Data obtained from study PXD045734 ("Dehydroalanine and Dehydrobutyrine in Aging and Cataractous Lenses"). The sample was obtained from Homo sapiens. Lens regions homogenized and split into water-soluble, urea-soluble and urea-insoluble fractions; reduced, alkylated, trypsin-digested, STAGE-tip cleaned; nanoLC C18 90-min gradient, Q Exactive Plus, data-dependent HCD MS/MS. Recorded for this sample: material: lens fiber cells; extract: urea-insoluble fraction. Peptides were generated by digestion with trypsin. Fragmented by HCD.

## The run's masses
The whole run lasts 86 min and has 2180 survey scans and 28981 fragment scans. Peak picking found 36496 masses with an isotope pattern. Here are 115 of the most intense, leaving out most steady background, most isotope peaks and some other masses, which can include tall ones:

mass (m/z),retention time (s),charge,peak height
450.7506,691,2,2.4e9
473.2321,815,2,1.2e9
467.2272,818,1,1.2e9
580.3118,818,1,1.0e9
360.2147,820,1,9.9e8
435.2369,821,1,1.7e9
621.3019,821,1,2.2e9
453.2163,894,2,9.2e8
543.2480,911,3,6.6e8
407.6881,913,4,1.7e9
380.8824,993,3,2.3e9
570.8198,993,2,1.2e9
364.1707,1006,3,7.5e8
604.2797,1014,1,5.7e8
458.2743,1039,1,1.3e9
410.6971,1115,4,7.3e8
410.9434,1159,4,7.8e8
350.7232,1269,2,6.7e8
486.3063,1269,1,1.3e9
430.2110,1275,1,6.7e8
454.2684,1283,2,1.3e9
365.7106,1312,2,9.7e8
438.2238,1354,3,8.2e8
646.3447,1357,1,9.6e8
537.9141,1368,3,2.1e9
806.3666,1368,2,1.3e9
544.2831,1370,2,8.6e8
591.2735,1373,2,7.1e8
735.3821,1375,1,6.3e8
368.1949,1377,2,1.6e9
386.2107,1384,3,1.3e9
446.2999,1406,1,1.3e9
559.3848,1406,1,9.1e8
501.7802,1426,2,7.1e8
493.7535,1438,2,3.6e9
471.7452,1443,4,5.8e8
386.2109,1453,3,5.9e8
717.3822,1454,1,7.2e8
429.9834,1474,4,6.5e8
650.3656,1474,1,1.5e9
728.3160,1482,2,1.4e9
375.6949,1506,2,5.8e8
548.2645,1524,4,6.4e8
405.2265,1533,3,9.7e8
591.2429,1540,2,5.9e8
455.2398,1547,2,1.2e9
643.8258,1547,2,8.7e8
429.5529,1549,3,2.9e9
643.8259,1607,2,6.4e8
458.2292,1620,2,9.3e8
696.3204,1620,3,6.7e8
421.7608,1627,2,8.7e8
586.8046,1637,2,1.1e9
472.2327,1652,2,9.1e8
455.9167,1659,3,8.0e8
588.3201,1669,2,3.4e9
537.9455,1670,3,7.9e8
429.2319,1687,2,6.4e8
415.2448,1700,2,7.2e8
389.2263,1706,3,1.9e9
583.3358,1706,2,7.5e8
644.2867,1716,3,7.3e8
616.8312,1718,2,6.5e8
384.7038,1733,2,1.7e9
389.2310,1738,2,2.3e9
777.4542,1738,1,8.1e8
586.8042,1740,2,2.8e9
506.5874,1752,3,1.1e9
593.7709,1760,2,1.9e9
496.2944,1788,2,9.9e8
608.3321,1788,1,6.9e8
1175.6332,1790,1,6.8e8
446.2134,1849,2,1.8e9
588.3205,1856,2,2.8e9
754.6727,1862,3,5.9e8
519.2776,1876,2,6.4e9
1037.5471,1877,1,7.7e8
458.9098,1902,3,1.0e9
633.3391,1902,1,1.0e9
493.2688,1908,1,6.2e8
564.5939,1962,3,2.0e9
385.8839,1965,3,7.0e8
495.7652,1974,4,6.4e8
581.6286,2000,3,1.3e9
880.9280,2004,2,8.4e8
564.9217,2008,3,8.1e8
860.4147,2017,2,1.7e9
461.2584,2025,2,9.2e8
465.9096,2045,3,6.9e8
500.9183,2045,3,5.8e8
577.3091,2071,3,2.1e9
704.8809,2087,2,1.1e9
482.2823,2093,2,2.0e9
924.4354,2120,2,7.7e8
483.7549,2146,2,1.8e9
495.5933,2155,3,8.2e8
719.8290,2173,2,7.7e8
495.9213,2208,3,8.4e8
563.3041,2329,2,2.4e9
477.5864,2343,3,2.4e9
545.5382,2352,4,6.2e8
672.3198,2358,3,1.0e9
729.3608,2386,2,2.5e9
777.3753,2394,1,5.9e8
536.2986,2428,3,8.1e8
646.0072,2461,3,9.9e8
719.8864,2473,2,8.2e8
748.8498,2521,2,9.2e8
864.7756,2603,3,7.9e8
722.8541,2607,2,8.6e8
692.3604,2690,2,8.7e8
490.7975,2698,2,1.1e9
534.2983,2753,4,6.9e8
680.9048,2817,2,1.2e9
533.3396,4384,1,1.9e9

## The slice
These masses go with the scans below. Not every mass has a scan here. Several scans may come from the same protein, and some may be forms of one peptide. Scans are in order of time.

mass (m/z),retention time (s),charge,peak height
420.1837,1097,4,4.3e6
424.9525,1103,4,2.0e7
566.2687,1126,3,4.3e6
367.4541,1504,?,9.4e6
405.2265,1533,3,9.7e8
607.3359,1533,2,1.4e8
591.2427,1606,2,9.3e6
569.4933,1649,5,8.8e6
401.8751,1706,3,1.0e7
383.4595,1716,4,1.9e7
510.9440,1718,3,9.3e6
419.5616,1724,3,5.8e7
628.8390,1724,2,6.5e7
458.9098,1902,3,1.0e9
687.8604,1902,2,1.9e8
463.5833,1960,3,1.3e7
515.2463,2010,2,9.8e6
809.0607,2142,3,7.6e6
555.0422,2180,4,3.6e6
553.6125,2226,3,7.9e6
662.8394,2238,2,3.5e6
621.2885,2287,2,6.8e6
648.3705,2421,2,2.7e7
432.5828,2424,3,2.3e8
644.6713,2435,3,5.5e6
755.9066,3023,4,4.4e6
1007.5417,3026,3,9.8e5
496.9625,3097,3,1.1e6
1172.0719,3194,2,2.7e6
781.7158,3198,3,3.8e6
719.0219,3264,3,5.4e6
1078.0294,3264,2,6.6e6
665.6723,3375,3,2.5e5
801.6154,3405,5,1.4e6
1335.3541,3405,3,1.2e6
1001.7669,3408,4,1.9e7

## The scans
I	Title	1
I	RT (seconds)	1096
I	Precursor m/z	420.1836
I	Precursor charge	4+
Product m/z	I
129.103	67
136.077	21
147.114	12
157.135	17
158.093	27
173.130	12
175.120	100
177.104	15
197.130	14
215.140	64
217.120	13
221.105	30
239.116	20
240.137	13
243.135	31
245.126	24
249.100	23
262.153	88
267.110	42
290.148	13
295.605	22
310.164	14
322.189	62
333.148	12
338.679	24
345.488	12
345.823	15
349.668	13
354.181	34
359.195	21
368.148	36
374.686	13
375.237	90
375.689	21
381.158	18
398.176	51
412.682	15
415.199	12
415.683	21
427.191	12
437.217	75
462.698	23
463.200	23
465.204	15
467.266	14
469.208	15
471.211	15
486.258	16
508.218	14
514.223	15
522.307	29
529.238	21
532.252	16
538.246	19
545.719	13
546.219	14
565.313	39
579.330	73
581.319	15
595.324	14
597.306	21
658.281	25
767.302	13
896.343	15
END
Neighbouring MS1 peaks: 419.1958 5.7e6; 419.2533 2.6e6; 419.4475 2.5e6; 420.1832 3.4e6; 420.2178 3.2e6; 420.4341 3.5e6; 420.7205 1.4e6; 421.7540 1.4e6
Top hit: HEERQDEHGFISR with a calcium ion in place of two protons (+37.947 Da) (unlocalised), probable
From: Alpha-crystallin B chain (CRYAB, P02511)
Fragment annotation: 158.093 y1-NH3; 175.120 y1; 239.116 a2; 245.126 y2-NH3; 249.100 b2-H2O; 262.153 y2; 267.110 b2; 375.237 y3; 398.176 b6++; 415.199 int(EER); 415.683 precursor-H2O++++; 471.211 y11+++; 514.223 y12+++; 522.307 y4; 529.238 int(ERQD); 579.330 y5

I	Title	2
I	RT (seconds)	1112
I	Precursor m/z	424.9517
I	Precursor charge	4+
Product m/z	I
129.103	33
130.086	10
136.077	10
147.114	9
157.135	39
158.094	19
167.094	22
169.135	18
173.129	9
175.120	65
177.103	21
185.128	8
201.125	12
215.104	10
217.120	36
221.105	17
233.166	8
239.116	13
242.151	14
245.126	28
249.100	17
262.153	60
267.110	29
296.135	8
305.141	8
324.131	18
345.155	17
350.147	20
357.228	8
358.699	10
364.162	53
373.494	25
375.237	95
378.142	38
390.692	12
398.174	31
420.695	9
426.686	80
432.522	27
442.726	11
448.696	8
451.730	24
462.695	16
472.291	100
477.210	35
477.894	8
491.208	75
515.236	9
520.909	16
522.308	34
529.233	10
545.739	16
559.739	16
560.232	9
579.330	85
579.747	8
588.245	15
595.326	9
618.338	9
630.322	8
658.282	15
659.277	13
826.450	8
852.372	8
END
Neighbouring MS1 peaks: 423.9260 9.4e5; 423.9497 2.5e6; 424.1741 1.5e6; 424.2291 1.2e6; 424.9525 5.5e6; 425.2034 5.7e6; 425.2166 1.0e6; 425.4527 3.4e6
Top hit: [Carbamidomethyl]-HEERQDEHGFISR, possible; else H[Carbamidomethyl]EERQDEHGFISR, unlikely; else HEE[Carbamidomethyl]RQDEHGFISR, unlikely; else HEERQDE[Carbamidomethyl]HGFISR, unlikely
The fragments leave the site open.
From: Alpha-crystallin B chain (CRYAB, P02511), if the peptide is right
Fragment annotation, assuming the first: 158.094 y1-NH3; 167.094 a1; 173.129 int(IS-CO); 175.120 y1; 201.125 int(IS); 239.116 int(EH-CO); 245.126 y2-NH3; 249.100 int(EH-H2O); 262.153 y2; 267.110 int(EH); 296.135 a2; 305.141 b4++; 324.131 b2; 357.228 y3-H2O; 358.699 y6++; 373.494 b8+++; 375.237 y3; 420.695 precursor-NH3++++; 426.686 b6++; 491.208 b7++; 522.308 y4; 559.739 b8++; 579.330 y5; 588.245 b9++; 852.372 b6

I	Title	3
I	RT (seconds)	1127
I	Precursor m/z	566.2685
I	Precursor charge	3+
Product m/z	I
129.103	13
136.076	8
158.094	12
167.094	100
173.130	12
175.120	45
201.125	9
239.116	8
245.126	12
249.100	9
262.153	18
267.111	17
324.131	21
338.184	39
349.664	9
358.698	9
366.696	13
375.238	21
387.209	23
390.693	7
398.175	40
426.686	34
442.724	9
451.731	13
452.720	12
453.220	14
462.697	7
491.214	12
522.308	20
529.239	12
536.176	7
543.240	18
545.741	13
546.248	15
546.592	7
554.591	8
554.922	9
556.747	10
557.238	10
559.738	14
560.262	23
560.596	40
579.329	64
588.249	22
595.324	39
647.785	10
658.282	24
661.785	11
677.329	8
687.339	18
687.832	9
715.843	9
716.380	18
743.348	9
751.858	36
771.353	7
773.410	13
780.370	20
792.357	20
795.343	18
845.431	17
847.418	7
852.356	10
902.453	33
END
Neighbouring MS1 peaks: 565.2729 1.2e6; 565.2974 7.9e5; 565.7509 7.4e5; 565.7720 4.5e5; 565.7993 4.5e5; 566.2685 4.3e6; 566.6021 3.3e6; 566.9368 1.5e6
Compared with scan 1, the neutral mass is about 19.08 Da heavier. Recurring here: scan 1's b2, b6++, y1, y2, y3, y4 and y5.
Top hit: HEERQDEH[Carbamidomethyl]GFISR, likely
From: Alpha-crystallin B chain (CRYAB, P02511), if the peptide is right
Fragment annotation: 158.094 y1-NH3; 173.130 int(IS-CO); 175.120 y1; 201.125 int(IS); 239.116 a2; 245.126 y2-NH3; 249.100 b2-H2O; 262.153 y2; 267.111 b2; 324.131 int(EH[Carbamidomethyl]); 375.238 y3; 387.209 y6++; 398.175 b6++; 442.724 y7-H2O++; 451.731 y7++; 462.697 b7++; 522.308 y4; 529.239 int(ERQD); 559.738 b8++; 560.262 precursor-H2O+++; 560.596 precursor-NH3+++; 579.329 y5; 588.249 b9++; 661.785 b10++; 715.843 y11++; 773.410 y6; 780.370 y12++; 795.343 b6; 902.453 y7

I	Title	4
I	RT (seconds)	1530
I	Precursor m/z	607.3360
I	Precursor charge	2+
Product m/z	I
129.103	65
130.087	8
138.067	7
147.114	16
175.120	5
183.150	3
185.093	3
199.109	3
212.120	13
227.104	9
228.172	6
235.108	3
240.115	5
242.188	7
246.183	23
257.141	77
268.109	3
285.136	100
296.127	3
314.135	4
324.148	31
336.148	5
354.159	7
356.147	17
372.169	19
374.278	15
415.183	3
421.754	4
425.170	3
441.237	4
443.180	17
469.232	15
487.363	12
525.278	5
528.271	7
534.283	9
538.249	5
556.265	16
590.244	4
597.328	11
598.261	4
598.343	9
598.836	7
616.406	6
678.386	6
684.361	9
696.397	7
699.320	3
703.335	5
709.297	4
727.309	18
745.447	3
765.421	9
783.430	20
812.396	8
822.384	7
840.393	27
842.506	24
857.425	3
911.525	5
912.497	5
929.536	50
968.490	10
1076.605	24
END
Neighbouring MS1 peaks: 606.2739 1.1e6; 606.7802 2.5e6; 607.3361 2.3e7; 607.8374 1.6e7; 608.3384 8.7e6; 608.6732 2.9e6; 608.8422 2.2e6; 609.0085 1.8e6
Top hit: HFSPEELKVK, confident
From: Alpha-crystallin B chain (CRYAB, P02511)
Fragment annotation: 129.103 y1-H2O; 130.087 y1-NH3; 147.114 y1; 185.093 int(SP); 199.109 int(PE-CO); 227.104 int(PE); 228.172 y2-H2O; 235.108 int(FS); 242.188 int(LK); 246.183 y2; 257.141 a2; 285.136 b2; 296.127 int(SPE-H2O); 314.135 int(SPE); 354.159 b3-H2O; 356.147 int(PEE); 372.169 b3; 374.278 y3; 421.754 y7++; 443.180 int(SPEE); 469.232 int(PEEL); 487.363 y4; 525.278 b9-H2O++; 534.283 b9++; 597.328 int(PEELK); 598.261 b5; 616.406 y5; 696.397 int(PEELKV); 709.297 b6-H2O; 727.309 b6; 745.447 y6; 812.396 a7; 822.384 b7-H2O; 840.393 b7; 842.506 y7; 911.525 y8-H2O; 929.536 y8; 968.490 b8; 1076.605 y9

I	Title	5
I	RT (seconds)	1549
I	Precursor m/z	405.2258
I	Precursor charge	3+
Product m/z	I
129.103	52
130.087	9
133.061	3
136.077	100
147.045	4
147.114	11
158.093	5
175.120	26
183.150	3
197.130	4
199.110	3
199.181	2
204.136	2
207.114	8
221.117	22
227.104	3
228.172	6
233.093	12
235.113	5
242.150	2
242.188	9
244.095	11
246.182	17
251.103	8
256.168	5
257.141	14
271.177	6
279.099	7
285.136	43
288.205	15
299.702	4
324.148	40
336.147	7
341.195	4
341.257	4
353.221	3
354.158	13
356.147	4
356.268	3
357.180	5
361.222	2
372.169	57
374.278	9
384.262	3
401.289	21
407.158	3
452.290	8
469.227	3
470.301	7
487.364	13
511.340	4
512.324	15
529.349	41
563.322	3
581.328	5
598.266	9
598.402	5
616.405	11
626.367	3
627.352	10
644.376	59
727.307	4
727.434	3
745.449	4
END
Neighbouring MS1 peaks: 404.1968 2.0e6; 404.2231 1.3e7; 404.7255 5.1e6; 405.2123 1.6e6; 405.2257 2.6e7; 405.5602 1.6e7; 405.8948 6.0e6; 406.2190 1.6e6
The same neutral mass as scan 4, in a different charge state and at about the same time. The peaks in common include scan 4's b5, b6, y1, y2, y3, y4, y5 and y6.
Top hit: HFSPEELKVK, confident
From: Alpha-crystallin B chain (CRYAB, P02511)
Fragment annotation: 129.103 y1-H2O; 130.087 y1-NH3; 147.114 y1; 228.172 y2-H2O; 235.113 b4++; 246.182 y2; 257.141 a2; 285.136 b2; 299.702 y5-H2O++; 341.257 int(LKV); 354.158 b3-H2O; 356.147 int(PEE); 356.268 y3-H2O; 372.169 b3; 374.278 y3; 469.227 b4; 470.301 int(ELKV); 487.364 y4; 598.266 b5; 616.405 y5; 727.307 b6; 727.434 y6-H2O; 745.449 y6

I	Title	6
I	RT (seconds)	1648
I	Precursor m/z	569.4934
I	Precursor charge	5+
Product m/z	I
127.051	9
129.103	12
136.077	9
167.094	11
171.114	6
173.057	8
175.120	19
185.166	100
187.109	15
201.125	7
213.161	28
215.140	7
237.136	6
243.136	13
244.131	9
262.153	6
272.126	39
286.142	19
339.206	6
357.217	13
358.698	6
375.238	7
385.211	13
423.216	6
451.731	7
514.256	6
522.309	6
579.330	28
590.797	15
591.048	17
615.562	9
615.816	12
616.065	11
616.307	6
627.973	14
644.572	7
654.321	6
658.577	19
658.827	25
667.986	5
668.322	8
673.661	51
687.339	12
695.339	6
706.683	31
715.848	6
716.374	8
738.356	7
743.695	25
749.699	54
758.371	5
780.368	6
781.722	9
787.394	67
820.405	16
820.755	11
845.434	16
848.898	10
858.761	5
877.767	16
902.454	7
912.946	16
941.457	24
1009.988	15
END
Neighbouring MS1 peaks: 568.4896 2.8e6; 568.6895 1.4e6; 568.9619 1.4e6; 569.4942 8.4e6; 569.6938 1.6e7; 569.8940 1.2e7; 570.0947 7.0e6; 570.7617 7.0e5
Top hit: VLGDVIEVHGKHEERQDE[Carbamidomethyl]HGFISR, unlikely; else VLGDVIEVHGKHEERQDEH[Carbamidomethyl]GFISR, unlikely; else VLGDVIEVHGKHEE[Carbamidomethyl]RQDEHGFISR, unlikely; else VLGDVIEVHGKHEERQD[Carbamidomethyl]EHGFISR, unlikely
The fragments leave the site open.
From: Alpha-crystallin B chain (CRYAB, P02511), if the peptide is right
Fragment annotation, assuming the first: 171.114 int(LG); 173.057 int(GD); 175.120 y1; 185.166 a2; 201.125 int(IS); 213.161 b2; 215.140 int(IE-CO); 237.136 int(VH); 243.136 int(IE); 262.153 y2; 272.126 int(GDV); 286.142 int(LGD); 357.217 a4; 358.698 y6++; 375.238 y3; 385.211 b4; 451.731 y7++; 522.309 y4; 579.330 y5; 627.973 y15+++; 673.661 y16+++; 706.683 y17+++; 715.848 y11++; 749.699 y18+++; 780.368 y12++; 787.394 y19+++; 848.898 y13++; 858.761 y21+++; 877.767 y22+++; 902.454 y7; 912.946 y14++; 941.457 y15++; 1009.988 y16++

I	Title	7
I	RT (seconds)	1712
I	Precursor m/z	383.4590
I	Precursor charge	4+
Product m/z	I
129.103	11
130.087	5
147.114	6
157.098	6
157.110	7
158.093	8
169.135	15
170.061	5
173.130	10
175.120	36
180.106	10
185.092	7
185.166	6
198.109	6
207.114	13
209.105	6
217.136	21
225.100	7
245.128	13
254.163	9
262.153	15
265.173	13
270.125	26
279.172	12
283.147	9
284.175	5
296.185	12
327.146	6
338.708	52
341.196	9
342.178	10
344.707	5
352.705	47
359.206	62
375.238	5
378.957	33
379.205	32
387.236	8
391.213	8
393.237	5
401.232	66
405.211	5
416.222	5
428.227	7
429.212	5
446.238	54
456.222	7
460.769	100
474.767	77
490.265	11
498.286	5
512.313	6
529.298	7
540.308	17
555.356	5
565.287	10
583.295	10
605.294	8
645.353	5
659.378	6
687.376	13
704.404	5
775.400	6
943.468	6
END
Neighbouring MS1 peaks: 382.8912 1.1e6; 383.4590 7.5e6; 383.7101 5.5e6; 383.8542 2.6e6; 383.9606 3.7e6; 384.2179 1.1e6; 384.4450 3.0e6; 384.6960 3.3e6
Top hit: RRPFFPFHSPSR, confident
From: Alpha-crystallin B chain (CRYAB, P02511)
Fragment annotation: 157.098 int(SP-CO); 157.110 b2++; 158.093 y1-NH3; 175.120 y1; 180.106 y3++; 185.092 int(SP); 225.100 int(HS); 245.128 y2-NH3; 254.163 int(RP); 262.153 y2; 279.172 b4++; 283.147 y5-H2O++; 296.185 b2-NH3; 341.196 y3-H2O; 342.178 y3-NH3; 352.705 b5++; 359.206 y3; 378.957 precursor-H2O++++; 379.205 precursor-NH3++++; 393.237 b3-NH3; 401.232 b6++; 405.211 y7-H2O++; 428.227 y4-H2O; 429.212 y4-NH3; 446.238 y4; 474.767 b7++; 540.308 b4-NH3; 565.287 y5-H2O; 583.295 y5; 687.376 b5-NH3; 704.404 b5

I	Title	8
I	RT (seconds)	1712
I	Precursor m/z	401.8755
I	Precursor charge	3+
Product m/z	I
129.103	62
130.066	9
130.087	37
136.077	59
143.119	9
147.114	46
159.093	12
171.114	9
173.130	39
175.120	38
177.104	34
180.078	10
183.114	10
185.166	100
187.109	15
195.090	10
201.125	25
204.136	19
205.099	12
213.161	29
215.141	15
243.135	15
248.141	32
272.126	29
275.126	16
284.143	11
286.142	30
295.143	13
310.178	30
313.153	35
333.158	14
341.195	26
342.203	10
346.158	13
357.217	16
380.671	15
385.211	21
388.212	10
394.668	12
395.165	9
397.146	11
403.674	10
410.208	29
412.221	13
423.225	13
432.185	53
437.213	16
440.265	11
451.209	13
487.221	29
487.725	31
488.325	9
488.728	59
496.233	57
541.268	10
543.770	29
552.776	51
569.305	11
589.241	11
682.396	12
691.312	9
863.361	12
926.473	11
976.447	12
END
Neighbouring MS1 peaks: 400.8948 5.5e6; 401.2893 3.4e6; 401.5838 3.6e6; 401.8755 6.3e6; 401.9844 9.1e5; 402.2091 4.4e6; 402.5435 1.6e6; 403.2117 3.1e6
Top hit: not identified

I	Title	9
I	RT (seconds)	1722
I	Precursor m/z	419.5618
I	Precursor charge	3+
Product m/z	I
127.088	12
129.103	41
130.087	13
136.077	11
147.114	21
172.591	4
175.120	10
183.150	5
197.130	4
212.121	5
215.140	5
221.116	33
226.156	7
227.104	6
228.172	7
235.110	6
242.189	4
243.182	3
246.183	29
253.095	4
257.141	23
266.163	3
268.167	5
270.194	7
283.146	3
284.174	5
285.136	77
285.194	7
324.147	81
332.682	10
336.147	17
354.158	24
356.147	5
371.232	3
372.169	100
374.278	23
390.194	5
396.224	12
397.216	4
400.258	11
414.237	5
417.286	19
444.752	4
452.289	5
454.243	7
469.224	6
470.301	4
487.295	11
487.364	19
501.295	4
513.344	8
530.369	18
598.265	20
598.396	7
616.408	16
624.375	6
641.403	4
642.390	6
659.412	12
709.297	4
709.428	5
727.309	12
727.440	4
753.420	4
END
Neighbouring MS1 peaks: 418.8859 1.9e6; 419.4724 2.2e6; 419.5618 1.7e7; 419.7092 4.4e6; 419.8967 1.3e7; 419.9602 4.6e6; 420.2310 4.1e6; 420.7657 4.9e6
Against scan 4, this peptide measures about 43.01 Da heavier. Shared peaks include that scan's b2, b3, b5, b6, y1 and y2. Moved by the same mass: scan 4's y3 to 417.286, y4 to 530.369, y5 to 659.412.
Top hit: HFSPEELK[Carbamyl]VK, probable
From: Alpha-crystallin B chain (CRYAB, P02511)
Fragment annotation: 129.103 y1-H2O; 130.087 y1-NH3; 147.114 y1; 227.104 int(PE); 228.172 y2-H2O; 235.110 int(FS); 246.183 y2; 257.141 a2; 285.136 b2; 285.194 int(LK[Carbamyl]); 354.158 b3-H2O; 356.147 int(PEE); 372.169 b3; 396.224 int(ELK[Carbamyl]-H2O); 400.258 y3-NH3; 414.237 int(ELK[Carbamyl]); 417.286 y3; 469.224 b4; 513.344 y4-NH3; 530.369 y4; 598.265 b5; 641.403 y5-H2O; 642.390 y5-NH3; 659.412 y5; 709.297 b6-H2O; 727.309 b6

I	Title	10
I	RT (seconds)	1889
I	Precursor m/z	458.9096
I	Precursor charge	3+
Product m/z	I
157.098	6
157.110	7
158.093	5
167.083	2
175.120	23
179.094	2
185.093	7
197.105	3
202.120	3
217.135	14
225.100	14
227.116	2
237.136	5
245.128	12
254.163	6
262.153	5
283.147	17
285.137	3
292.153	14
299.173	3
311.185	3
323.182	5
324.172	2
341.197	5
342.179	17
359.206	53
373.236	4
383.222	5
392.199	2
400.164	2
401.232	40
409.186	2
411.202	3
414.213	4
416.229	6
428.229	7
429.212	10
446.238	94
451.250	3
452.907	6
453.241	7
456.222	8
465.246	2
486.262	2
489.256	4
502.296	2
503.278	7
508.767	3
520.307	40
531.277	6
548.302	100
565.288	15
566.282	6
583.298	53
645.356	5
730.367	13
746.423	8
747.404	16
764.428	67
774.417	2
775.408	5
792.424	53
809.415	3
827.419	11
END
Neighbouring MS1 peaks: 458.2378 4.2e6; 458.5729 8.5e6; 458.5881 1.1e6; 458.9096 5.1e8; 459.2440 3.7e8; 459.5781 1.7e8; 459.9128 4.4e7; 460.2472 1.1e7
Relative to scan 7, this peptide measures about 156.10 Da lighter. Recurring here: that scan's y1, y2, y3, y4 and y5. Moved by the same mass, divided by the ion's charge: scan 7's b5 to 548.302 (b4 here), b6++ to 323.182 (b5++ here).
Top hit: RPFFPFHSPSR, confident
From: Alpha-crystallin B chain (CRYAB, P02511)
Fragment annotation: 157.098 int(SP-CO); 157.110 y1-H2O; 158.093 y1-NH3; 167.083 int(SP-H2O); 175.120 y1; 185.093 int(SP); 197.105 int(HS-CO); 225.100 int(HS); 237.136 b2-NH3; 245.128 y2-NH3; 254.163 b2; 262.153 y2; 283.147 y5-H2O++; 285.137 int(FH); 292.153 y5++; 323.182 b5++; 341.197 y3-H2O; 342.179 y3-NH3; 359.206 y3; 373.236 a3; 383.222 b3-H2O; 392.199 int(PFF); 401.232 b3; 409.186 int(HSPS); 414.213 y7++; 428.229 y4-H2O; 429.212 y4-NH3; 446.238 y4; 452.907 precursor-H2O+++; 453.241 precursor-H2O+++ iso1; 465.246 b7++; 489.256 int(PFFP); 508.767 b8++; 520.307 a4; 531.277 b4-NH3; 548.302 b4; 565.288 y5-H2O; 583.298 y5; 645.356 b5; 730.367 y6; 764.428 a6; 774.417 b6-H2O; 792.424 b6; 809.415 y7-H2O; 827.419 y7

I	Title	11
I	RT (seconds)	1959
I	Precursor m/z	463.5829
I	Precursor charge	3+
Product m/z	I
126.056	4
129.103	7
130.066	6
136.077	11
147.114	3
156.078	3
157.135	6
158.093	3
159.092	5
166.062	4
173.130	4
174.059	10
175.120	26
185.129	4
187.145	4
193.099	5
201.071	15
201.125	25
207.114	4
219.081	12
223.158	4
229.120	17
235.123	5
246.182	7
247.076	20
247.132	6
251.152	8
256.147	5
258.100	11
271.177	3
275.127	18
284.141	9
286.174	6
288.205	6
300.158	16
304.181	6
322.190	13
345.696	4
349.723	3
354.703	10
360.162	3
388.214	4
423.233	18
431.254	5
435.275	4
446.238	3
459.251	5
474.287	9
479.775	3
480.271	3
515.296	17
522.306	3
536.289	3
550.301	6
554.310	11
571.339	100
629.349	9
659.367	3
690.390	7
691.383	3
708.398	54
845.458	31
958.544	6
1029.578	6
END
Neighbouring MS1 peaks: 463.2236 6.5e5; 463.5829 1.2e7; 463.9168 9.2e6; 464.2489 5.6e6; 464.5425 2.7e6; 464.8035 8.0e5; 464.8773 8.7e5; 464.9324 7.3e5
Top hit: MDIAIHHPWIR, confident
From: Alpha-crystallin B chain (CRYAB, P02511)
Fragment annotation: 157.135 int(IA-CO); 158.093 y1-NH3; 159.092 immonium W; 175.120 y1; 185.129 int(IA); 201.125 int(DI-CO); 219.081 a2; 223.158 int(IH-CO); 229.120 int(DI); 235.123 int(HP); 247.076 b2; 247.132 int(HH-CO); 251.152 int(IH); 256.147 int(PW-CO); 271.177 y2-NH3; 275.127 int(HH); 284.141 int(PW); 286.174 y4++; 288.205 y2; 300.158 int(DIA); 322.190 int(AIH); 354.703 y5++; 360.162 b3; 388.214 int(IHH); 423.233 y6++; 435.275 int(IAIH); 459.251 int(AIHH); 474.287 y3; 479.775 y7++; 515.296 y8++; 554.310 y4-NH3; 571.339 y4; 629.349 y10++; 708.398 y5; 845.458 y6; 958.544 y7; 1029.578 y8

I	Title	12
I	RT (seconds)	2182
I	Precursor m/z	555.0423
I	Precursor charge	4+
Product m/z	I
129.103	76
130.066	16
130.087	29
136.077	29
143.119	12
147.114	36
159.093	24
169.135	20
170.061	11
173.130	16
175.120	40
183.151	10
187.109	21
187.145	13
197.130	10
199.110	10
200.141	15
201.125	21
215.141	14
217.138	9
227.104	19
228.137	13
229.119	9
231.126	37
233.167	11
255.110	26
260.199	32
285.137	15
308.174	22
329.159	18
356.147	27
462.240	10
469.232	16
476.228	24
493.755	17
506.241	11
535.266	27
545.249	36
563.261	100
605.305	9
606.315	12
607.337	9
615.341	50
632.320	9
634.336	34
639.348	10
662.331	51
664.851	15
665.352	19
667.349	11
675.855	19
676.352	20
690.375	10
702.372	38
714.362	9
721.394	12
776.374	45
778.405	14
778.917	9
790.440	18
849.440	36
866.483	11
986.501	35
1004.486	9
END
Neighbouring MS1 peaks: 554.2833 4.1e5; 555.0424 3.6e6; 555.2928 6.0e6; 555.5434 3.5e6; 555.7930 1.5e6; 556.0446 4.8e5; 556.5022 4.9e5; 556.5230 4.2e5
Top hit: [Carbamidomethyl]-DRFSVNLDVKHFSPEELK, likely
From: Alpha-crystallin B chain (CRYAB, P02511), if the peptide is right
Fragment annotation: 129.103 y1-H2O; 130.087 y1-NH3; 147.114 y1; 187.109 int(SV); 199.110 int(PE-CO); 200.141 int(NL-CO); 201.125 int(LD-CO); 227.104 int(PE); 228.137 int(NL); 229.119 int(LD); 260.199 y2; 285.137 int(HF); 308.174 y5++; 329.159 b2; 356.147 int(PEE); 469.232 int(PEEL); 476.228 b3; 493.755 y8++; 535.266 a4; 545.249 b4-H2O; 563.261 b4; 607.337 y10++; 615.341 y5; 634.336 a5; 662.331 b5; 664.851 y11++; 665.352 y11++ iso1; 675.855 b11-H2O++; 676.352 b11-NH3++; 702.372 y6; 721.394 y12++; 776.374 b6; 849.440 y7; 986.501 y8; 1004.486 b8

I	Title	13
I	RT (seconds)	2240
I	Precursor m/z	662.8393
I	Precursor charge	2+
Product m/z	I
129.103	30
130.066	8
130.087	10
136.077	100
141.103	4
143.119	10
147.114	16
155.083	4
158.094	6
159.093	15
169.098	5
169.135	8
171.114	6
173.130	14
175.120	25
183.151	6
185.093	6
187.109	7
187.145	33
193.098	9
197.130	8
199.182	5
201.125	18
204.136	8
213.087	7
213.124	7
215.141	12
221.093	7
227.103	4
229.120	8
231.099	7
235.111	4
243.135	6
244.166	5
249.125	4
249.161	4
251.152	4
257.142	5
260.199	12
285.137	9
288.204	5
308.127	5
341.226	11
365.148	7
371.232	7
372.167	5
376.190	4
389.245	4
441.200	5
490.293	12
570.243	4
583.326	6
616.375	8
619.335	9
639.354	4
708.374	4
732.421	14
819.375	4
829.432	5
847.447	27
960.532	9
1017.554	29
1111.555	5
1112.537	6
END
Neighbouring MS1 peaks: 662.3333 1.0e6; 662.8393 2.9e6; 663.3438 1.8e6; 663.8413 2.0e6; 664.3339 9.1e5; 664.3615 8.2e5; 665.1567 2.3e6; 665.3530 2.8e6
Top hit: SGYGLDLETELK, confident
From: Probable imidazolonepropionase (AMDHD1, Q96NU7)
Fragment annotation: 129.103 y1-H2O; 130.087 y1-NH3; 136.077 immonium Y; 147.114 y1; 260.199 y2; 308.127 b3; 365.148 b4; 371.232 y3-H2O; 389.245 y3; 490.293 y4; 619.335 y5; 732.421 y6; 829.432 y7-H2O; 847.447 y7; 960.532 y8; 1017.554 y9

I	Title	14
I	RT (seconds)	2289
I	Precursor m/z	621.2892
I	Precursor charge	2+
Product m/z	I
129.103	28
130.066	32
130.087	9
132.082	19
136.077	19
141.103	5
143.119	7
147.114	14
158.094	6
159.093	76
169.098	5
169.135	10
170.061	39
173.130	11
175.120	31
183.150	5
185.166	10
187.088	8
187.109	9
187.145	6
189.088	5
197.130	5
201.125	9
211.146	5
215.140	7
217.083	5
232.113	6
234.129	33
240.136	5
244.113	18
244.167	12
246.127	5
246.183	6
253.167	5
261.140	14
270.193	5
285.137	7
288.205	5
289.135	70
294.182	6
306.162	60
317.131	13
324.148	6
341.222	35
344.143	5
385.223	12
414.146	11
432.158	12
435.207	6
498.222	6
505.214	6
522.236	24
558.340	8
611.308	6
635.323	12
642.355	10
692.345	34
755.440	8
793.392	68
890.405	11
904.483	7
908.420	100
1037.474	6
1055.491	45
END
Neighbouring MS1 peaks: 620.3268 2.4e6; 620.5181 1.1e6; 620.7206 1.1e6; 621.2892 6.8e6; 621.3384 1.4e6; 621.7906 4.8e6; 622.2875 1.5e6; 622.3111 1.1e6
Top hit: WFDTGLSEMR, confident
From: Alpha-crystallin B chain (CRYAB, P02511)
Fragment annotation: 158.094 y1-NH3; 159.093 immonium W; 173.130 int(LS-CO); 175.120 y1; 189.088 int(DT-CO); 201.125 int(LS); 217.083 int(DT); 289.135 y2-NH3; 306.162 y2; 435.207 y3; 505.214 y4-NH3; 522.236 y4; 635.323 y5; 692.345 y6; 793.392 y7; 890.405 y8-H2O; 908.420 y8; 1037.474 y9-H2O; 1055.491 y9

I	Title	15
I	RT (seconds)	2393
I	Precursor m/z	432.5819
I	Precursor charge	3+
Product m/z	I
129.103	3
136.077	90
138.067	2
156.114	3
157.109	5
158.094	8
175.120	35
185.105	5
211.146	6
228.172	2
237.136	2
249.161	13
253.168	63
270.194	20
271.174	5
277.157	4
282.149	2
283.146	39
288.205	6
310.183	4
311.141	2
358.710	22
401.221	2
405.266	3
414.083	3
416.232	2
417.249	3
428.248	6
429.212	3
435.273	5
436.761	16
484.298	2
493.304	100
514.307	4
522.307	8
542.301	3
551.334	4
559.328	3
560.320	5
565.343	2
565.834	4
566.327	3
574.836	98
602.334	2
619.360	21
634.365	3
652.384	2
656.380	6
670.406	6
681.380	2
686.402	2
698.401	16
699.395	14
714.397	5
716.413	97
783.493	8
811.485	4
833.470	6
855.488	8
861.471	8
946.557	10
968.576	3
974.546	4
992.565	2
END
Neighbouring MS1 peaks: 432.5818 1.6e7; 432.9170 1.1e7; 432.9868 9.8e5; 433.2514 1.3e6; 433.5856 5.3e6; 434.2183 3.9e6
Top hit: FYLRPPSFLR, confident
From: Alpha-crystallin B chain (CRYAB, P02511)
Fragment annotation: 136.077 immonium Y; 157.109 y1-H2O; 158.094 y1-NH3; 175.120 y1; 249.161 int(YL-CO); 270.194 y2-H2O; 277.157 int(YL); 283.146 a2; 288.205 y2; 310.183 y5++; 311.141 b2; 358.710 y6++; 428.248 y7-NH3++; 435.273 y3; 436.761 y7++; 484.298 y8-H2O++; 493.304 y8++; 522.307 y4; 542.301 int(PPSFL); 565.834 y9-H2O++; 566.327 y9-NH3++; 574.836 y9++; 602.334 y5-NH3; 619.360 y5; 698.401 y6-H2O; 716.413 y6; 833.470 a7; 855.488 y7-NH3; 861.471 b7; 968.576 y8-NH3

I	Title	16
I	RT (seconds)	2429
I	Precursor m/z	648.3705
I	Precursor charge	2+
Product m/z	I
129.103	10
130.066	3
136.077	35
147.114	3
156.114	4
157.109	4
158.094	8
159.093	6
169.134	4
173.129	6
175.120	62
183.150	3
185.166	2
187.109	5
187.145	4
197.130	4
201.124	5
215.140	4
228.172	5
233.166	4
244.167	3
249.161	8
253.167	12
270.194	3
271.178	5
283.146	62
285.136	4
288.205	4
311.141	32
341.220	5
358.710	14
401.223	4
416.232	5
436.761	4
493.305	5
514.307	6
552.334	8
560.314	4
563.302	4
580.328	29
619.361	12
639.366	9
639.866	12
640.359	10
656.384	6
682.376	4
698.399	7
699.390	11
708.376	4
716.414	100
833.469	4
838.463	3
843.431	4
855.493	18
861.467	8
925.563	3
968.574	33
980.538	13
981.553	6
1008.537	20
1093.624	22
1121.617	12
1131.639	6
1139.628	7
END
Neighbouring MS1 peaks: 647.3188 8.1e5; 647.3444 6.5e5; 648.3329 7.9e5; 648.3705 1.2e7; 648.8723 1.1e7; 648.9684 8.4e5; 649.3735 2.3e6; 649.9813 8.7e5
The same neutral mass as scan 15, in a different charge state. Shared peaks include that scan's b7, y1, y2, y5, y6, y6++, y7++ and y8++.
Top hit: FYLRPPSFLR, confident
From: Alpha-crystallin B chain (CRYAB, P02511)
Fragment annotation: 136.077 immonium Y; 157.109 y1-H2O; 158.094 y1-NH3; 175.120 y1; 270.194 y2-H2O; 271.178 y2-NH3; 283.146 a2; 288.205 y2; 311.141 b2; 358.710 y6++; 436.761 y7++; 493.305 y8++; 552.334 a4; 563.302 b4-NH3; 580.328 b4; 619.361 y5; 639.366 precursor-H2O++; 639.866 precursor-H2O++ iso1; 698.399 y6-H2O; 699.390 y6-NH3; 716.414 y6; 833.469 a7; 855.493 y7-NH3; 861.467 b7; 968.574 y8-NH3; 980.538 a8; 1008.537 b8; 1093.624 a9; 1121.617 b9; 1131.639 y9-NH3

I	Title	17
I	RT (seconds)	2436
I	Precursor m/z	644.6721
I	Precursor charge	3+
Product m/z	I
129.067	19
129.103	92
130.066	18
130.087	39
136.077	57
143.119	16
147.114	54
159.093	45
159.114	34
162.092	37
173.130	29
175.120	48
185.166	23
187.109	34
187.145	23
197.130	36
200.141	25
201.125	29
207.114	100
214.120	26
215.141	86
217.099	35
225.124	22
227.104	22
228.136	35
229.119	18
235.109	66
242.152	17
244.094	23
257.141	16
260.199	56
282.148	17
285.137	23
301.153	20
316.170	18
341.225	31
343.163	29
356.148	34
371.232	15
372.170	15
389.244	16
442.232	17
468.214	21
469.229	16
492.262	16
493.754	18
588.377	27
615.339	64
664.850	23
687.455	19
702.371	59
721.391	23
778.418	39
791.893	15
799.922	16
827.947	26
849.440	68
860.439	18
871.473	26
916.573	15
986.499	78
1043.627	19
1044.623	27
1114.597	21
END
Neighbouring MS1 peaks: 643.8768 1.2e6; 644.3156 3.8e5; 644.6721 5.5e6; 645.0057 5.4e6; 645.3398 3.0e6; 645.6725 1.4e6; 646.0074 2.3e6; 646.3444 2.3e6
Top hit: unassigned

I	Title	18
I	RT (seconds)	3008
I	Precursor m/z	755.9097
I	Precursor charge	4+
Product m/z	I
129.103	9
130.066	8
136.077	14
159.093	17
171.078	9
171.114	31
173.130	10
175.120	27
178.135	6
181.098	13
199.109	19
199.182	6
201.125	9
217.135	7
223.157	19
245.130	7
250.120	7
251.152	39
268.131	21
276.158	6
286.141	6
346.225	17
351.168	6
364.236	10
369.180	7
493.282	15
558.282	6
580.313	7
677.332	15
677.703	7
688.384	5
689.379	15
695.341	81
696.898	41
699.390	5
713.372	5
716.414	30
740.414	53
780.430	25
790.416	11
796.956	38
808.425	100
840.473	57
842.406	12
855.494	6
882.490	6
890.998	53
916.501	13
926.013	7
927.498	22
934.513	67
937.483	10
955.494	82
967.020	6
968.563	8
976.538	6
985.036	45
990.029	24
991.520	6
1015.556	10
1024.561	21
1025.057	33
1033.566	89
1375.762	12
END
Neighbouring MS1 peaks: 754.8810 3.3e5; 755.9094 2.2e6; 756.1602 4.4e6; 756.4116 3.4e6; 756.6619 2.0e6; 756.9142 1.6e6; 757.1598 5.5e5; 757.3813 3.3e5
Top hit: HLLESDLFPTSTSLSPFYLRPPSFLR, confident
From: Alpha-crystallin B chain (CRYAB, P02511)
Fragment annotation: 136.077 immonium Y; 171.114 int(PT-CO); 173.130 int(SL-CO); 175.120 y1; 181.098 int(PT-H2O); 199.109 int(PT); 201.125 int(SL); 217.135 int(FP-CO); 223.157 a2; 245.130 int(FP); 251.152 b2; 268.131 int(PTS-H2O); 286.141 int(PTS); 346.225 b3-H2O; 364.236 b3; 493.282 b4; 580.313 b5; 677.332 b6-H2O; 688.384 y11-NH3++; 689.379 y18+++; 695.341 b6; 696.898 y11++; 699.390 y6-NH3; 716.414 y6; 740.414 y12++; 780.430 a7; 790.416 b7-H2O; 796.956 y13++; 808.425 b7; 840.473 y14++; 855.494 y7-NH3; 882.490 y15-NH3++; 890.998 y15++; 927.498 a8; 934.513 y16++; 937.483 b8-H2O; 955.494 b8; 985.036 y17++; 1024.561 y18-H2O++; 1025.057 y18-NH3++; 1033.566 y18++; 1375.762 y11-NH3

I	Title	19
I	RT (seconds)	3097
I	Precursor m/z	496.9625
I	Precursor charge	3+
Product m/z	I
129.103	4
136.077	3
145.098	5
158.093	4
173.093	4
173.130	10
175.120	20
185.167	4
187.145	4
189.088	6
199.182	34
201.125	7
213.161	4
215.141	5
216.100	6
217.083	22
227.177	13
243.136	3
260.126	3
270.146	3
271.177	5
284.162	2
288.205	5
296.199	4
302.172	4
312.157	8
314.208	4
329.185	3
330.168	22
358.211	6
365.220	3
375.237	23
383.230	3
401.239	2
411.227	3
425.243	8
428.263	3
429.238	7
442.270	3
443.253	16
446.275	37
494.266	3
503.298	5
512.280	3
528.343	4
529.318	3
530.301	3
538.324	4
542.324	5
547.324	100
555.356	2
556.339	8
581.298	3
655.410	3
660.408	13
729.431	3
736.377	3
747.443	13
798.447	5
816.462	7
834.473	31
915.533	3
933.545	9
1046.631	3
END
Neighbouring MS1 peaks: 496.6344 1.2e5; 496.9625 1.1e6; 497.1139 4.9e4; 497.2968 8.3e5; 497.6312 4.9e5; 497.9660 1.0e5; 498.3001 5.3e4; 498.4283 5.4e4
Top hit: LISQ[Deamidated]IVSSITASLR, confident
From: Tubulin alpha-1B chain (TUBA1B, P68363) (or a close relative)
Fragment annotation: 145.098 int(TA-CO); 158.093 y1-NH3; 173.093 int(TA); 173.130 int(IS-CO); 175.120 y1; 185.167 int(IV-CO); 187.145 int(IT-CO); 189.088 int(SQ[Deamidated]-CO); 199.182 a2; 201.125 int(IS); 213.161 int(IV); 215.141 int(IT); 217.083 int(SQ[Deamidated]); 227.177 b2; 243.136 int(Q[Deamidated]I); 260.126 int(TAS); 271.177 y2-NH3; 284.162 int(SIT-H2O); 288.205 y2; 296.199 b3-H2O; 302.172 int(SIT); 312.157 int(ISQ[Deamidated]-H2O); 314.208 b3; 330.168 int(ISQ[Deamidated]); 358.211 y3-NH3; 365.220 y7-H2O++; 375.237 y3; 425.243 b4-H2O; 428.263 y4-H2O; 429.238 int(SQ[Deamidated]IV); 443.253 b4; 446.275 y4; 528.343 a5; 529.318 y5-H2O; 530.301 y5-NH3; 538.324 b5-H2O; 547.324 y5; 556.339 b5; 655.410 b6; 660.408 y6; 729.431 y7-H2O; 747.443 y7; 816.462 y8-H2O; 834.473 y8; 915.533 y9-H2O; 933.545 y9; 1046.631 y10

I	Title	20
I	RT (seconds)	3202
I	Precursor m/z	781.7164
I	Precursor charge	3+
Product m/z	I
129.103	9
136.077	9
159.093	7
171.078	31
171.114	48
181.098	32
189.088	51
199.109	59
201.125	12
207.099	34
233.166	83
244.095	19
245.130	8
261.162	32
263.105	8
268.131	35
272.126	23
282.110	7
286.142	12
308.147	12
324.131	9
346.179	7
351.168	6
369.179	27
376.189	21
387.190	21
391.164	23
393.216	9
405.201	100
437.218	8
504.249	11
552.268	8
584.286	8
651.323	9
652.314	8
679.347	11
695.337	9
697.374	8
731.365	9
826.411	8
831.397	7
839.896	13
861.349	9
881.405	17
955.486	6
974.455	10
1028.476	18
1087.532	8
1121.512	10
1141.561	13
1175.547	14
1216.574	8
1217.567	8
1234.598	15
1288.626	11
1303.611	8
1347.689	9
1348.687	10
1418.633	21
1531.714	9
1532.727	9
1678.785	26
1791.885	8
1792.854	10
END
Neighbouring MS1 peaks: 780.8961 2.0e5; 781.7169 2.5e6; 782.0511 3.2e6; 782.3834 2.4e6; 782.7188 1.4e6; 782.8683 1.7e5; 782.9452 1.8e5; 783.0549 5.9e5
Top hit: LFDQFFGEHLLESDLFPTST, confident
From: Alpha-crystallin B chain (CRYAB, P02511)
Fragment annotation: 171.114 int(PT-CO); 181.098 int(PT-H2O); 189.088 y2-H2O; 199.109 int(PT); 207.099 y2; 233.166 a2; 244.095 int(DQ); 245.130 int(FP); 261.162 b2; 263.105 int(FD); 268.131 int(PTS-H2O); 286.142 int(PTS); 308.147 y3; 324.131 int(GEH); 346.179 int(FPT); 376.189 b3; 387.190 y4-H2O; 391.164 int(FDQ); 405.201 y4; 437.218 int(GEHL); 504.249 b4; 552.268 y5; 651.323 b5; 839.896 b14++; 1121.512 b9; 1217.567 b10-NH3; 1234.598 b10; 1347.689 b11; 1348.687 b11 iso1; 1678.785 b14; 1791.885 b15

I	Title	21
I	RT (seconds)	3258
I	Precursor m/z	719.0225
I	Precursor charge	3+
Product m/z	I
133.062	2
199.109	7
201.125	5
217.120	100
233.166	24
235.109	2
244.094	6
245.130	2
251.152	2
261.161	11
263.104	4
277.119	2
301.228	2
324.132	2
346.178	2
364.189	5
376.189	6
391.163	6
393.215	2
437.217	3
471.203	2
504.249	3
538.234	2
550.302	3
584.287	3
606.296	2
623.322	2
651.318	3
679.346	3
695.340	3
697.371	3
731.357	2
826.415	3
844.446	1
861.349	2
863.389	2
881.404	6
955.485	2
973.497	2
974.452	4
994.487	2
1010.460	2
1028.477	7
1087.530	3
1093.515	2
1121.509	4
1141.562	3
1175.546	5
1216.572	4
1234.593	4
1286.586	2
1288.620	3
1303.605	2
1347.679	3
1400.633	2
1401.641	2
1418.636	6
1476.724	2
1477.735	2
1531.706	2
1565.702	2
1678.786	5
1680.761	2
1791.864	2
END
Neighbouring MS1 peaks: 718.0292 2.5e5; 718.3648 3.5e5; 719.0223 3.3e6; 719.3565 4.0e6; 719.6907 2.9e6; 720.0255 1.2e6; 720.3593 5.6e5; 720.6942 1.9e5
Relative to scan 20, the neutral mass is about 188.08 Da lighter. Shared peaks include that scan's b3, b4, b5, b9, b10, b11, b14 and b15. Moved by the same mass: that scan's y4 to 217.120 (y2 here), y5 to 364.189 (y3 here).
Top hit: LFDQFFGEHLLESDLFPT, confident
From: Alpha-crystallin B chain (CRYAB, P02511)
Fragment annotation: 199.109 y2-H2O; 217.120 y2; 233.166 a2; 235.109 int(FD-CO); 244.094 int(DQ); 245.130 int(FP); 251.152 int(HL); 261.161 b2; 263.104 int(FD); 324.132 int(GEH); 346.178 y3-H2O; 364.189 y3; 376.189 b3; 391.163 int(FDQ); 437.217 int(GEHL); 471.203 int(FGEH); 504.249 b4; 538.234 int(FDQF); 623.322 a5; 651.318 b5; 679.346 y12++; 826.415 y14++; 1093.515 a9; 1121.509 b9; 1234.593 b10; 1347.679 b11; 1476.724 b12; 1477.735 b12 iso1; 1678.786 b14; 1791.864 b15

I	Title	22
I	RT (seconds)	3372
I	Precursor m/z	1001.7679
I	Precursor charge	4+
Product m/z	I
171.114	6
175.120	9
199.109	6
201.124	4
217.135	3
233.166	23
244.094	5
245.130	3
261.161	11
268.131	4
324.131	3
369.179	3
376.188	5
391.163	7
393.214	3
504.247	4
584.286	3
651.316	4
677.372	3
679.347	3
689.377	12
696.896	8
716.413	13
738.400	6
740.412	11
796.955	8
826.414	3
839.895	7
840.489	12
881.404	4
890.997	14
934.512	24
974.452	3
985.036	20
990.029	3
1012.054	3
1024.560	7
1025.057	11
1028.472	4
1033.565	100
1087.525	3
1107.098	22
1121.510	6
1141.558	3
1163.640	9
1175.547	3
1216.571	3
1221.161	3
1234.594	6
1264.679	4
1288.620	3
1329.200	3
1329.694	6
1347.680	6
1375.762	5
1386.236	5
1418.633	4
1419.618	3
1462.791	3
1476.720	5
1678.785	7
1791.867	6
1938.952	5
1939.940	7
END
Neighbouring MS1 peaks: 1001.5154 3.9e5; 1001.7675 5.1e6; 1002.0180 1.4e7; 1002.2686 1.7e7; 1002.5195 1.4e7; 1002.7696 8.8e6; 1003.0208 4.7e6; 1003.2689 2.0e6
Compared with scan 18, the neutral mass is about 983.43 Da heavier. Shared peaks include scan 18's y11++, y12++, y13++, y15++, y16++, y17++, y18++ and y18+++. Shifted by that mass: scan 18's b2 to 1234.594 (b10 here), b3 to 1347.680 (b11 here), b4 to 1476.720 (b12 here), b6 to 1678.785 (b14 here), b7 to 1791.867 (b15 here).
Top hit: LFDQFFGEHLLESDLFPTSTSLSPFYLRPPSFLR, confident
From: Alpha-crystallin B chain (CRYAB, P02511)
Fragment annotation: 171.114 int(PT-CO); 175.120 y1; 199.109 int(PT); 201.124 int(SL); 217.135 int(FP-CO); 233.166 a2; 244.094 int(DQ); 245.130 int(FP); 261.161 b2; 324.131 int(GEH); 376.188 b3; 391.163 int(FDQ); 504.247 b4; 651.316 b5; 689.377 y18+++; 696.896 y11++; 716.413 y6; 738.400 y19+++; 740.412 y12++; 796.955 y13++; 839.895 b14++; 890.997 y15++; 934.512 y16++; 985.036 y17++; 1024.560 y18-H2O++; 1025.057 y18-NH3++; 1033.565 y18++; 1107.098 y19++; 1121.510 b9; 1163.640 y20++; 1221.161 y21++; 1234.594 b10; 1264.679 y22++; 1329.200 y23++; 1329.694 y23++ iso1; 1347.680 b11; 1375.762 y11-NH3; 1462.791 y12-NH3; 1476.720 b12; 1678.785 b14; 1791.867 b15; 1938.952 b16; 1939.940 b16 iso1

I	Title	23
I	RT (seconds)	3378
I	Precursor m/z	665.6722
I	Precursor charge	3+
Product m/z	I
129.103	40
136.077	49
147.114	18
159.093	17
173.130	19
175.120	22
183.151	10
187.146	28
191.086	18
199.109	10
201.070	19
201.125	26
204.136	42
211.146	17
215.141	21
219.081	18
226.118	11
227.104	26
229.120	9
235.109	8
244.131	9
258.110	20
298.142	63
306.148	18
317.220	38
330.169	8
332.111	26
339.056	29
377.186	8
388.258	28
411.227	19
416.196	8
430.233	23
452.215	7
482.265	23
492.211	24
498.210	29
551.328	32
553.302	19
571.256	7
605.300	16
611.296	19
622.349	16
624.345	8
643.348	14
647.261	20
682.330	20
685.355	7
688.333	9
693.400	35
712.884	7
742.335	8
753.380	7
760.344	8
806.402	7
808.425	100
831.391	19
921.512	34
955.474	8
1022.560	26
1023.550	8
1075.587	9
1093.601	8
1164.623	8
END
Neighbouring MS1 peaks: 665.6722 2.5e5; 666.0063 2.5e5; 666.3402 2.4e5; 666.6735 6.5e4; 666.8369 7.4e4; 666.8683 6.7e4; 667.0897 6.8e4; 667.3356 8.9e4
Top hit: MSMPEALAAATIN[Deamidated]AAYALGK, confident
From: Probable imidazolonepropionase (AMDHD1, Q96NU7)
Fragment annotation: 129.103 y1-H2O; 136.077 immonium Y; 147.114 y1; 187.146 int(TI-CO); 191.086 a2; 199.109 int(PE-CO); 201.070 b2-H2O; 201.125 int(IN[Deamidated]-CO); 204.136 y2; 215.141 int(TI); 219.081 b2; 226.118 int(AAT-H2O); 227.104 int(PE); 229.120 int(IN[Deamidated]); 235.109 int(AY); 244.131 int(AAT); 258.110 int(N[Deamidated]AA); 298.142 int(PEA); 306.148 int(AAY); 317.220 y3; 330.169 int(TIN[Deamidated]); 332.111 b3-H2O; 377.186 int(AAYA); 388.258 y4; 411.227 int(PEAL); 482.265 int(PEALA); 551.328 y5; 553.302 int(PEALAA); 647.261 b6; 693.400 y7; 742.335 b7-H2O; 760.344 b7; 808.425 y8; 921.512 y9; 1022.560 y10; 1075.587 y11-H2O; 1093.601 y11; 1164.623 y12

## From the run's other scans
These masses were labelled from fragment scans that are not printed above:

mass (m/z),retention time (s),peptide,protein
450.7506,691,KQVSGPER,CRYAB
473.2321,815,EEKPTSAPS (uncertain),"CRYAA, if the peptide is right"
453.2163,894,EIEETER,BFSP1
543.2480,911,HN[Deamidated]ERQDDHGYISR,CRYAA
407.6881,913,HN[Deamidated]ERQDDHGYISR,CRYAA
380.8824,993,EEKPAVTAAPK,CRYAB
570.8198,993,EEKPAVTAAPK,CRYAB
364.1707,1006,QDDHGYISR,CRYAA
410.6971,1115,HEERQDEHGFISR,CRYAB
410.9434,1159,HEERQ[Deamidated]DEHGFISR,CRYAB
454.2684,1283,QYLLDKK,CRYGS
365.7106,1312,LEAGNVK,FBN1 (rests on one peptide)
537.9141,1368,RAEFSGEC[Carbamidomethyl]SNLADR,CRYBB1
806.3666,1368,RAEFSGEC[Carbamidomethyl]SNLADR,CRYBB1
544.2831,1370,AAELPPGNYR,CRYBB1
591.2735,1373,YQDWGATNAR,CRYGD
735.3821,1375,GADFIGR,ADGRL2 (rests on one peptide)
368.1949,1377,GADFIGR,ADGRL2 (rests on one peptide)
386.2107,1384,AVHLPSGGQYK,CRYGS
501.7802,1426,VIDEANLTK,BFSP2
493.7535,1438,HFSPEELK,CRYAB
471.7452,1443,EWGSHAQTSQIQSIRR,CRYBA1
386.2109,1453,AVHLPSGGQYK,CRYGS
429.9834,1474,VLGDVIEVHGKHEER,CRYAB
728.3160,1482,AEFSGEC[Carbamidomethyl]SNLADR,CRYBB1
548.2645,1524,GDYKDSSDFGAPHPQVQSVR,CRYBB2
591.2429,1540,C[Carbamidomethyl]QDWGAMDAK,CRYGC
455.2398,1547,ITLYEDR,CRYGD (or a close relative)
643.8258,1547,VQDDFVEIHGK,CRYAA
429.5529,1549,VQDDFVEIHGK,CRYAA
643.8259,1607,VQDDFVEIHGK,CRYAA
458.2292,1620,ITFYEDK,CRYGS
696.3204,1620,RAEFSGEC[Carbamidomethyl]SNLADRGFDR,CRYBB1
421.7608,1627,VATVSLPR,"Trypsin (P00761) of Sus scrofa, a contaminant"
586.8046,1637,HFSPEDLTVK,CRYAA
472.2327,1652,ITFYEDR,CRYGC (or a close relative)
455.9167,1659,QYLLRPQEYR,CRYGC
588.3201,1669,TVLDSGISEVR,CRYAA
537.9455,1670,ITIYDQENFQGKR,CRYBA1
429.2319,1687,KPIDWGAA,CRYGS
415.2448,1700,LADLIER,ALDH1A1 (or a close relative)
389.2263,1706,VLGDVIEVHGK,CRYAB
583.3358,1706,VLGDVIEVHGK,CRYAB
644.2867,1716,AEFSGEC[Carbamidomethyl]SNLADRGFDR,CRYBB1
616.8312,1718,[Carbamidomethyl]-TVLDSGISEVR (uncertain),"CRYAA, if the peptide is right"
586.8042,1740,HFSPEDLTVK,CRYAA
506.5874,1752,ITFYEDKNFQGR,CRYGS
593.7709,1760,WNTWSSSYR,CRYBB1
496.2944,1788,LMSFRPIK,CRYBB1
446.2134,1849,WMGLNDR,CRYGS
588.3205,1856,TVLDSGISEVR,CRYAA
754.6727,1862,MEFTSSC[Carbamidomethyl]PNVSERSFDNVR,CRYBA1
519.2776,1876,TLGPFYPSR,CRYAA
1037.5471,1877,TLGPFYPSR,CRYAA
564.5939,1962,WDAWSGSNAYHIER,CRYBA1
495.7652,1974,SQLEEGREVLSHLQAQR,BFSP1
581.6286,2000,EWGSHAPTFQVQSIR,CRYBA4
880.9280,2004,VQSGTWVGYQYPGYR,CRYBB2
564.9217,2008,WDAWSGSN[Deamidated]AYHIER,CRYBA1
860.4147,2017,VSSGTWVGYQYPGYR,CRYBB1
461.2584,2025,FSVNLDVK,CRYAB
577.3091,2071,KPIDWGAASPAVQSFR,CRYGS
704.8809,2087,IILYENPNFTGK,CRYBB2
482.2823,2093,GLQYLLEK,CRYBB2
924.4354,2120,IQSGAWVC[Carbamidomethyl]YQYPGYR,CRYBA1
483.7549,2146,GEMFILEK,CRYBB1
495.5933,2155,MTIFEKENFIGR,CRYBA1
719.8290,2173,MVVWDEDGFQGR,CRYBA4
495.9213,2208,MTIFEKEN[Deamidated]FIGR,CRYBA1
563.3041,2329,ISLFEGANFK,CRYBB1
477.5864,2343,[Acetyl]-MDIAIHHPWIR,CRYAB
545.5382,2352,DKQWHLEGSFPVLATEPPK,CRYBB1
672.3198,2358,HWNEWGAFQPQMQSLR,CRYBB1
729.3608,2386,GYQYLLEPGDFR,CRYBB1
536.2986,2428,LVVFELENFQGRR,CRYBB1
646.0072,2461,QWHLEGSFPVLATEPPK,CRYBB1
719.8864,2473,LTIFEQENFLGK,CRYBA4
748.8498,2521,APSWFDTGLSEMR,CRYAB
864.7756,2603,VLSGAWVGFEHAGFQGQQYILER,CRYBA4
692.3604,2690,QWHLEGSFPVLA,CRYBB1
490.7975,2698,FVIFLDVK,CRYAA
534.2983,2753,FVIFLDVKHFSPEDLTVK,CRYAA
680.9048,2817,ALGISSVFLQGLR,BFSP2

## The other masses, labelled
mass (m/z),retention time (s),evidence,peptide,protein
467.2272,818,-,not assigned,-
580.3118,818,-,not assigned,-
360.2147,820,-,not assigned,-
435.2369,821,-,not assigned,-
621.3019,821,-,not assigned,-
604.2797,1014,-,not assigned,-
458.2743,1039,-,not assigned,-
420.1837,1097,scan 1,HEERQDEHGFISR with a calcium ion in place of two protons (+37.947 Da) (unlocalised),CRYAB
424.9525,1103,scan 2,[Carbamidomethyl]-HEERQDEHGFISR (only a guess),"CRYAB, if the peptide is right"
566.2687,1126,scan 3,HEERQDEH[Carbamidomethyl]GFISR (uncertain),"CRYAB, if the peptide is right"
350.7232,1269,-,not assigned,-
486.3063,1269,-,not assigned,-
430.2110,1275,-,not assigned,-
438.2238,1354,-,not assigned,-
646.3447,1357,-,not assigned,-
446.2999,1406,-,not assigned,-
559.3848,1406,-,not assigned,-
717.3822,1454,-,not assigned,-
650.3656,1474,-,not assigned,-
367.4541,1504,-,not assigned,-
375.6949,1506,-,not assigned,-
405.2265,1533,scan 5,HFSPEELKVK,CRYAB
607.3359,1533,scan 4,HFSPEELKVK,CRYAB
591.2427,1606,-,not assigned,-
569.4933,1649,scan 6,VLGDVIEVHGKHEERQDE[Carbamidomethyl]HGFISR (only a guess),"CRYAB, if the peptide is right"
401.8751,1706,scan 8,not assigned,-
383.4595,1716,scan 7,RRPFFPFHSPSR,CRYAB
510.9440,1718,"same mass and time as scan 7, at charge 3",RRPFFPFHSPSR,CRYAB
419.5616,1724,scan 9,HFSPEELK[Carbamyl]VK,CRYAB
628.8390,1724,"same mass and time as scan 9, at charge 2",HFSPEELK[Carbamyl]VK,CRYAB
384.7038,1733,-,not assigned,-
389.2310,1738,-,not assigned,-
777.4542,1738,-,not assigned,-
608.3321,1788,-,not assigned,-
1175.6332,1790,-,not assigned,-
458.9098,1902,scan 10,RPFFPFHSPSR,CRYAB
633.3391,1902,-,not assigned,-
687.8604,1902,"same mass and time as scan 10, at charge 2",RPFFPFHSPSR,CRYAB
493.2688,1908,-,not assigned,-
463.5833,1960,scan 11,MDIAIHHPWIR,CRYAB
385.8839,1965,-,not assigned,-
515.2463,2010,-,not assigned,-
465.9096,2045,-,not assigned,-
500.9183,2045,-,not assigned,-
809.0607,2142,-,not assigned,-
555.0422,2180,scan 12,[Carbamidomethyl]-DRFSVNLDVKHFSPEELK (uncertain),"CRYAB, if the peptide is right"
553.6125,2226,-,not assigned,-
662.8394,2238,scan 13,SGYGLDLETELK,AMDHD1
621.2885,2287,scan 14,WFDTGLSEMR,CRYAB
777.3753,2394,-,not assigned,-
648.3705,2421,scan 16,FYLRPPSFLR,CRYAB
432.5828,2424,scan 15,FYLRPPSFLR,CRYAB
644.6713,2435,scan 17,not assigned,-
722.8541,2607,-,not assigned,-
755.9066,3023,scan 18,HLLESDLFPTSTSLSPFYLRPPSFLR,CRYAB
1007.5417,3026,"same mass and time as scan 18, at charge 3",HLLESDLFPTSTSLSPFYLRPPSFLR,CRYAB
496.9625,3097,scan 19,LISQ[Deamidated]IVSSITASLR,TUBA1B (or a close relative)
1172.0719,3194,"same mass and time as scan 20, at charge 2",LFDQFFGEHLLESDLFPTST,CRYAB
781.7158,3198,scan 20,LFDQFFGEHLLESDLFPTST,CRYAB
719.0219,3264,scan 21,LFDQFFGEHLLESDLFPT,CRYAB
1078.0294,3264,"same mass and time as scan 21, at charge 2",LFDQFFGEHLLESDLFPT,CRYAB
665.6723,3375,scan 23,MSMPEALAAATIN[Deamidated]AAYALGK,AMDHD1
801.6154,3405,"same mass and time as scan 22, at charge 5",LFDQFFGEHLLESDLFPTSTSLSPFYLRPPSFLR,CRYAB
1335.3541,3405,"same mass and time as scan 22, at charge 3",LFDQFFGEHLLESDLFPTSTSLSPFYLRPPSFLR,CRYAB
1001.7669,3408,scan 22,LFDQFFGEHLLESDLFPTSTSLSPFYLRPPSFLR,CRYAB
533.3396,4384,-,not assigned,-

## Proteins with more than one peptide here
- Scans 1, 4, 5, 7, 9, 10, 11, 14, 15, 16, 18, 20, 21 and 22: 11 peptides of Alpha-crystallin B chain (CRYAB, P02511). These scans cover residues 1-56, 60-69, 83-92 and 104-116 of its 175 residues. Scans 2, 3, 6 and 12 may belong here too.
- Scans 13 and 23: 2 peptides of Probable imidazolonepropionase (AMDHD1, Q96NU7). These scans cover residues 157-168 and 357-376 of its 426 residues.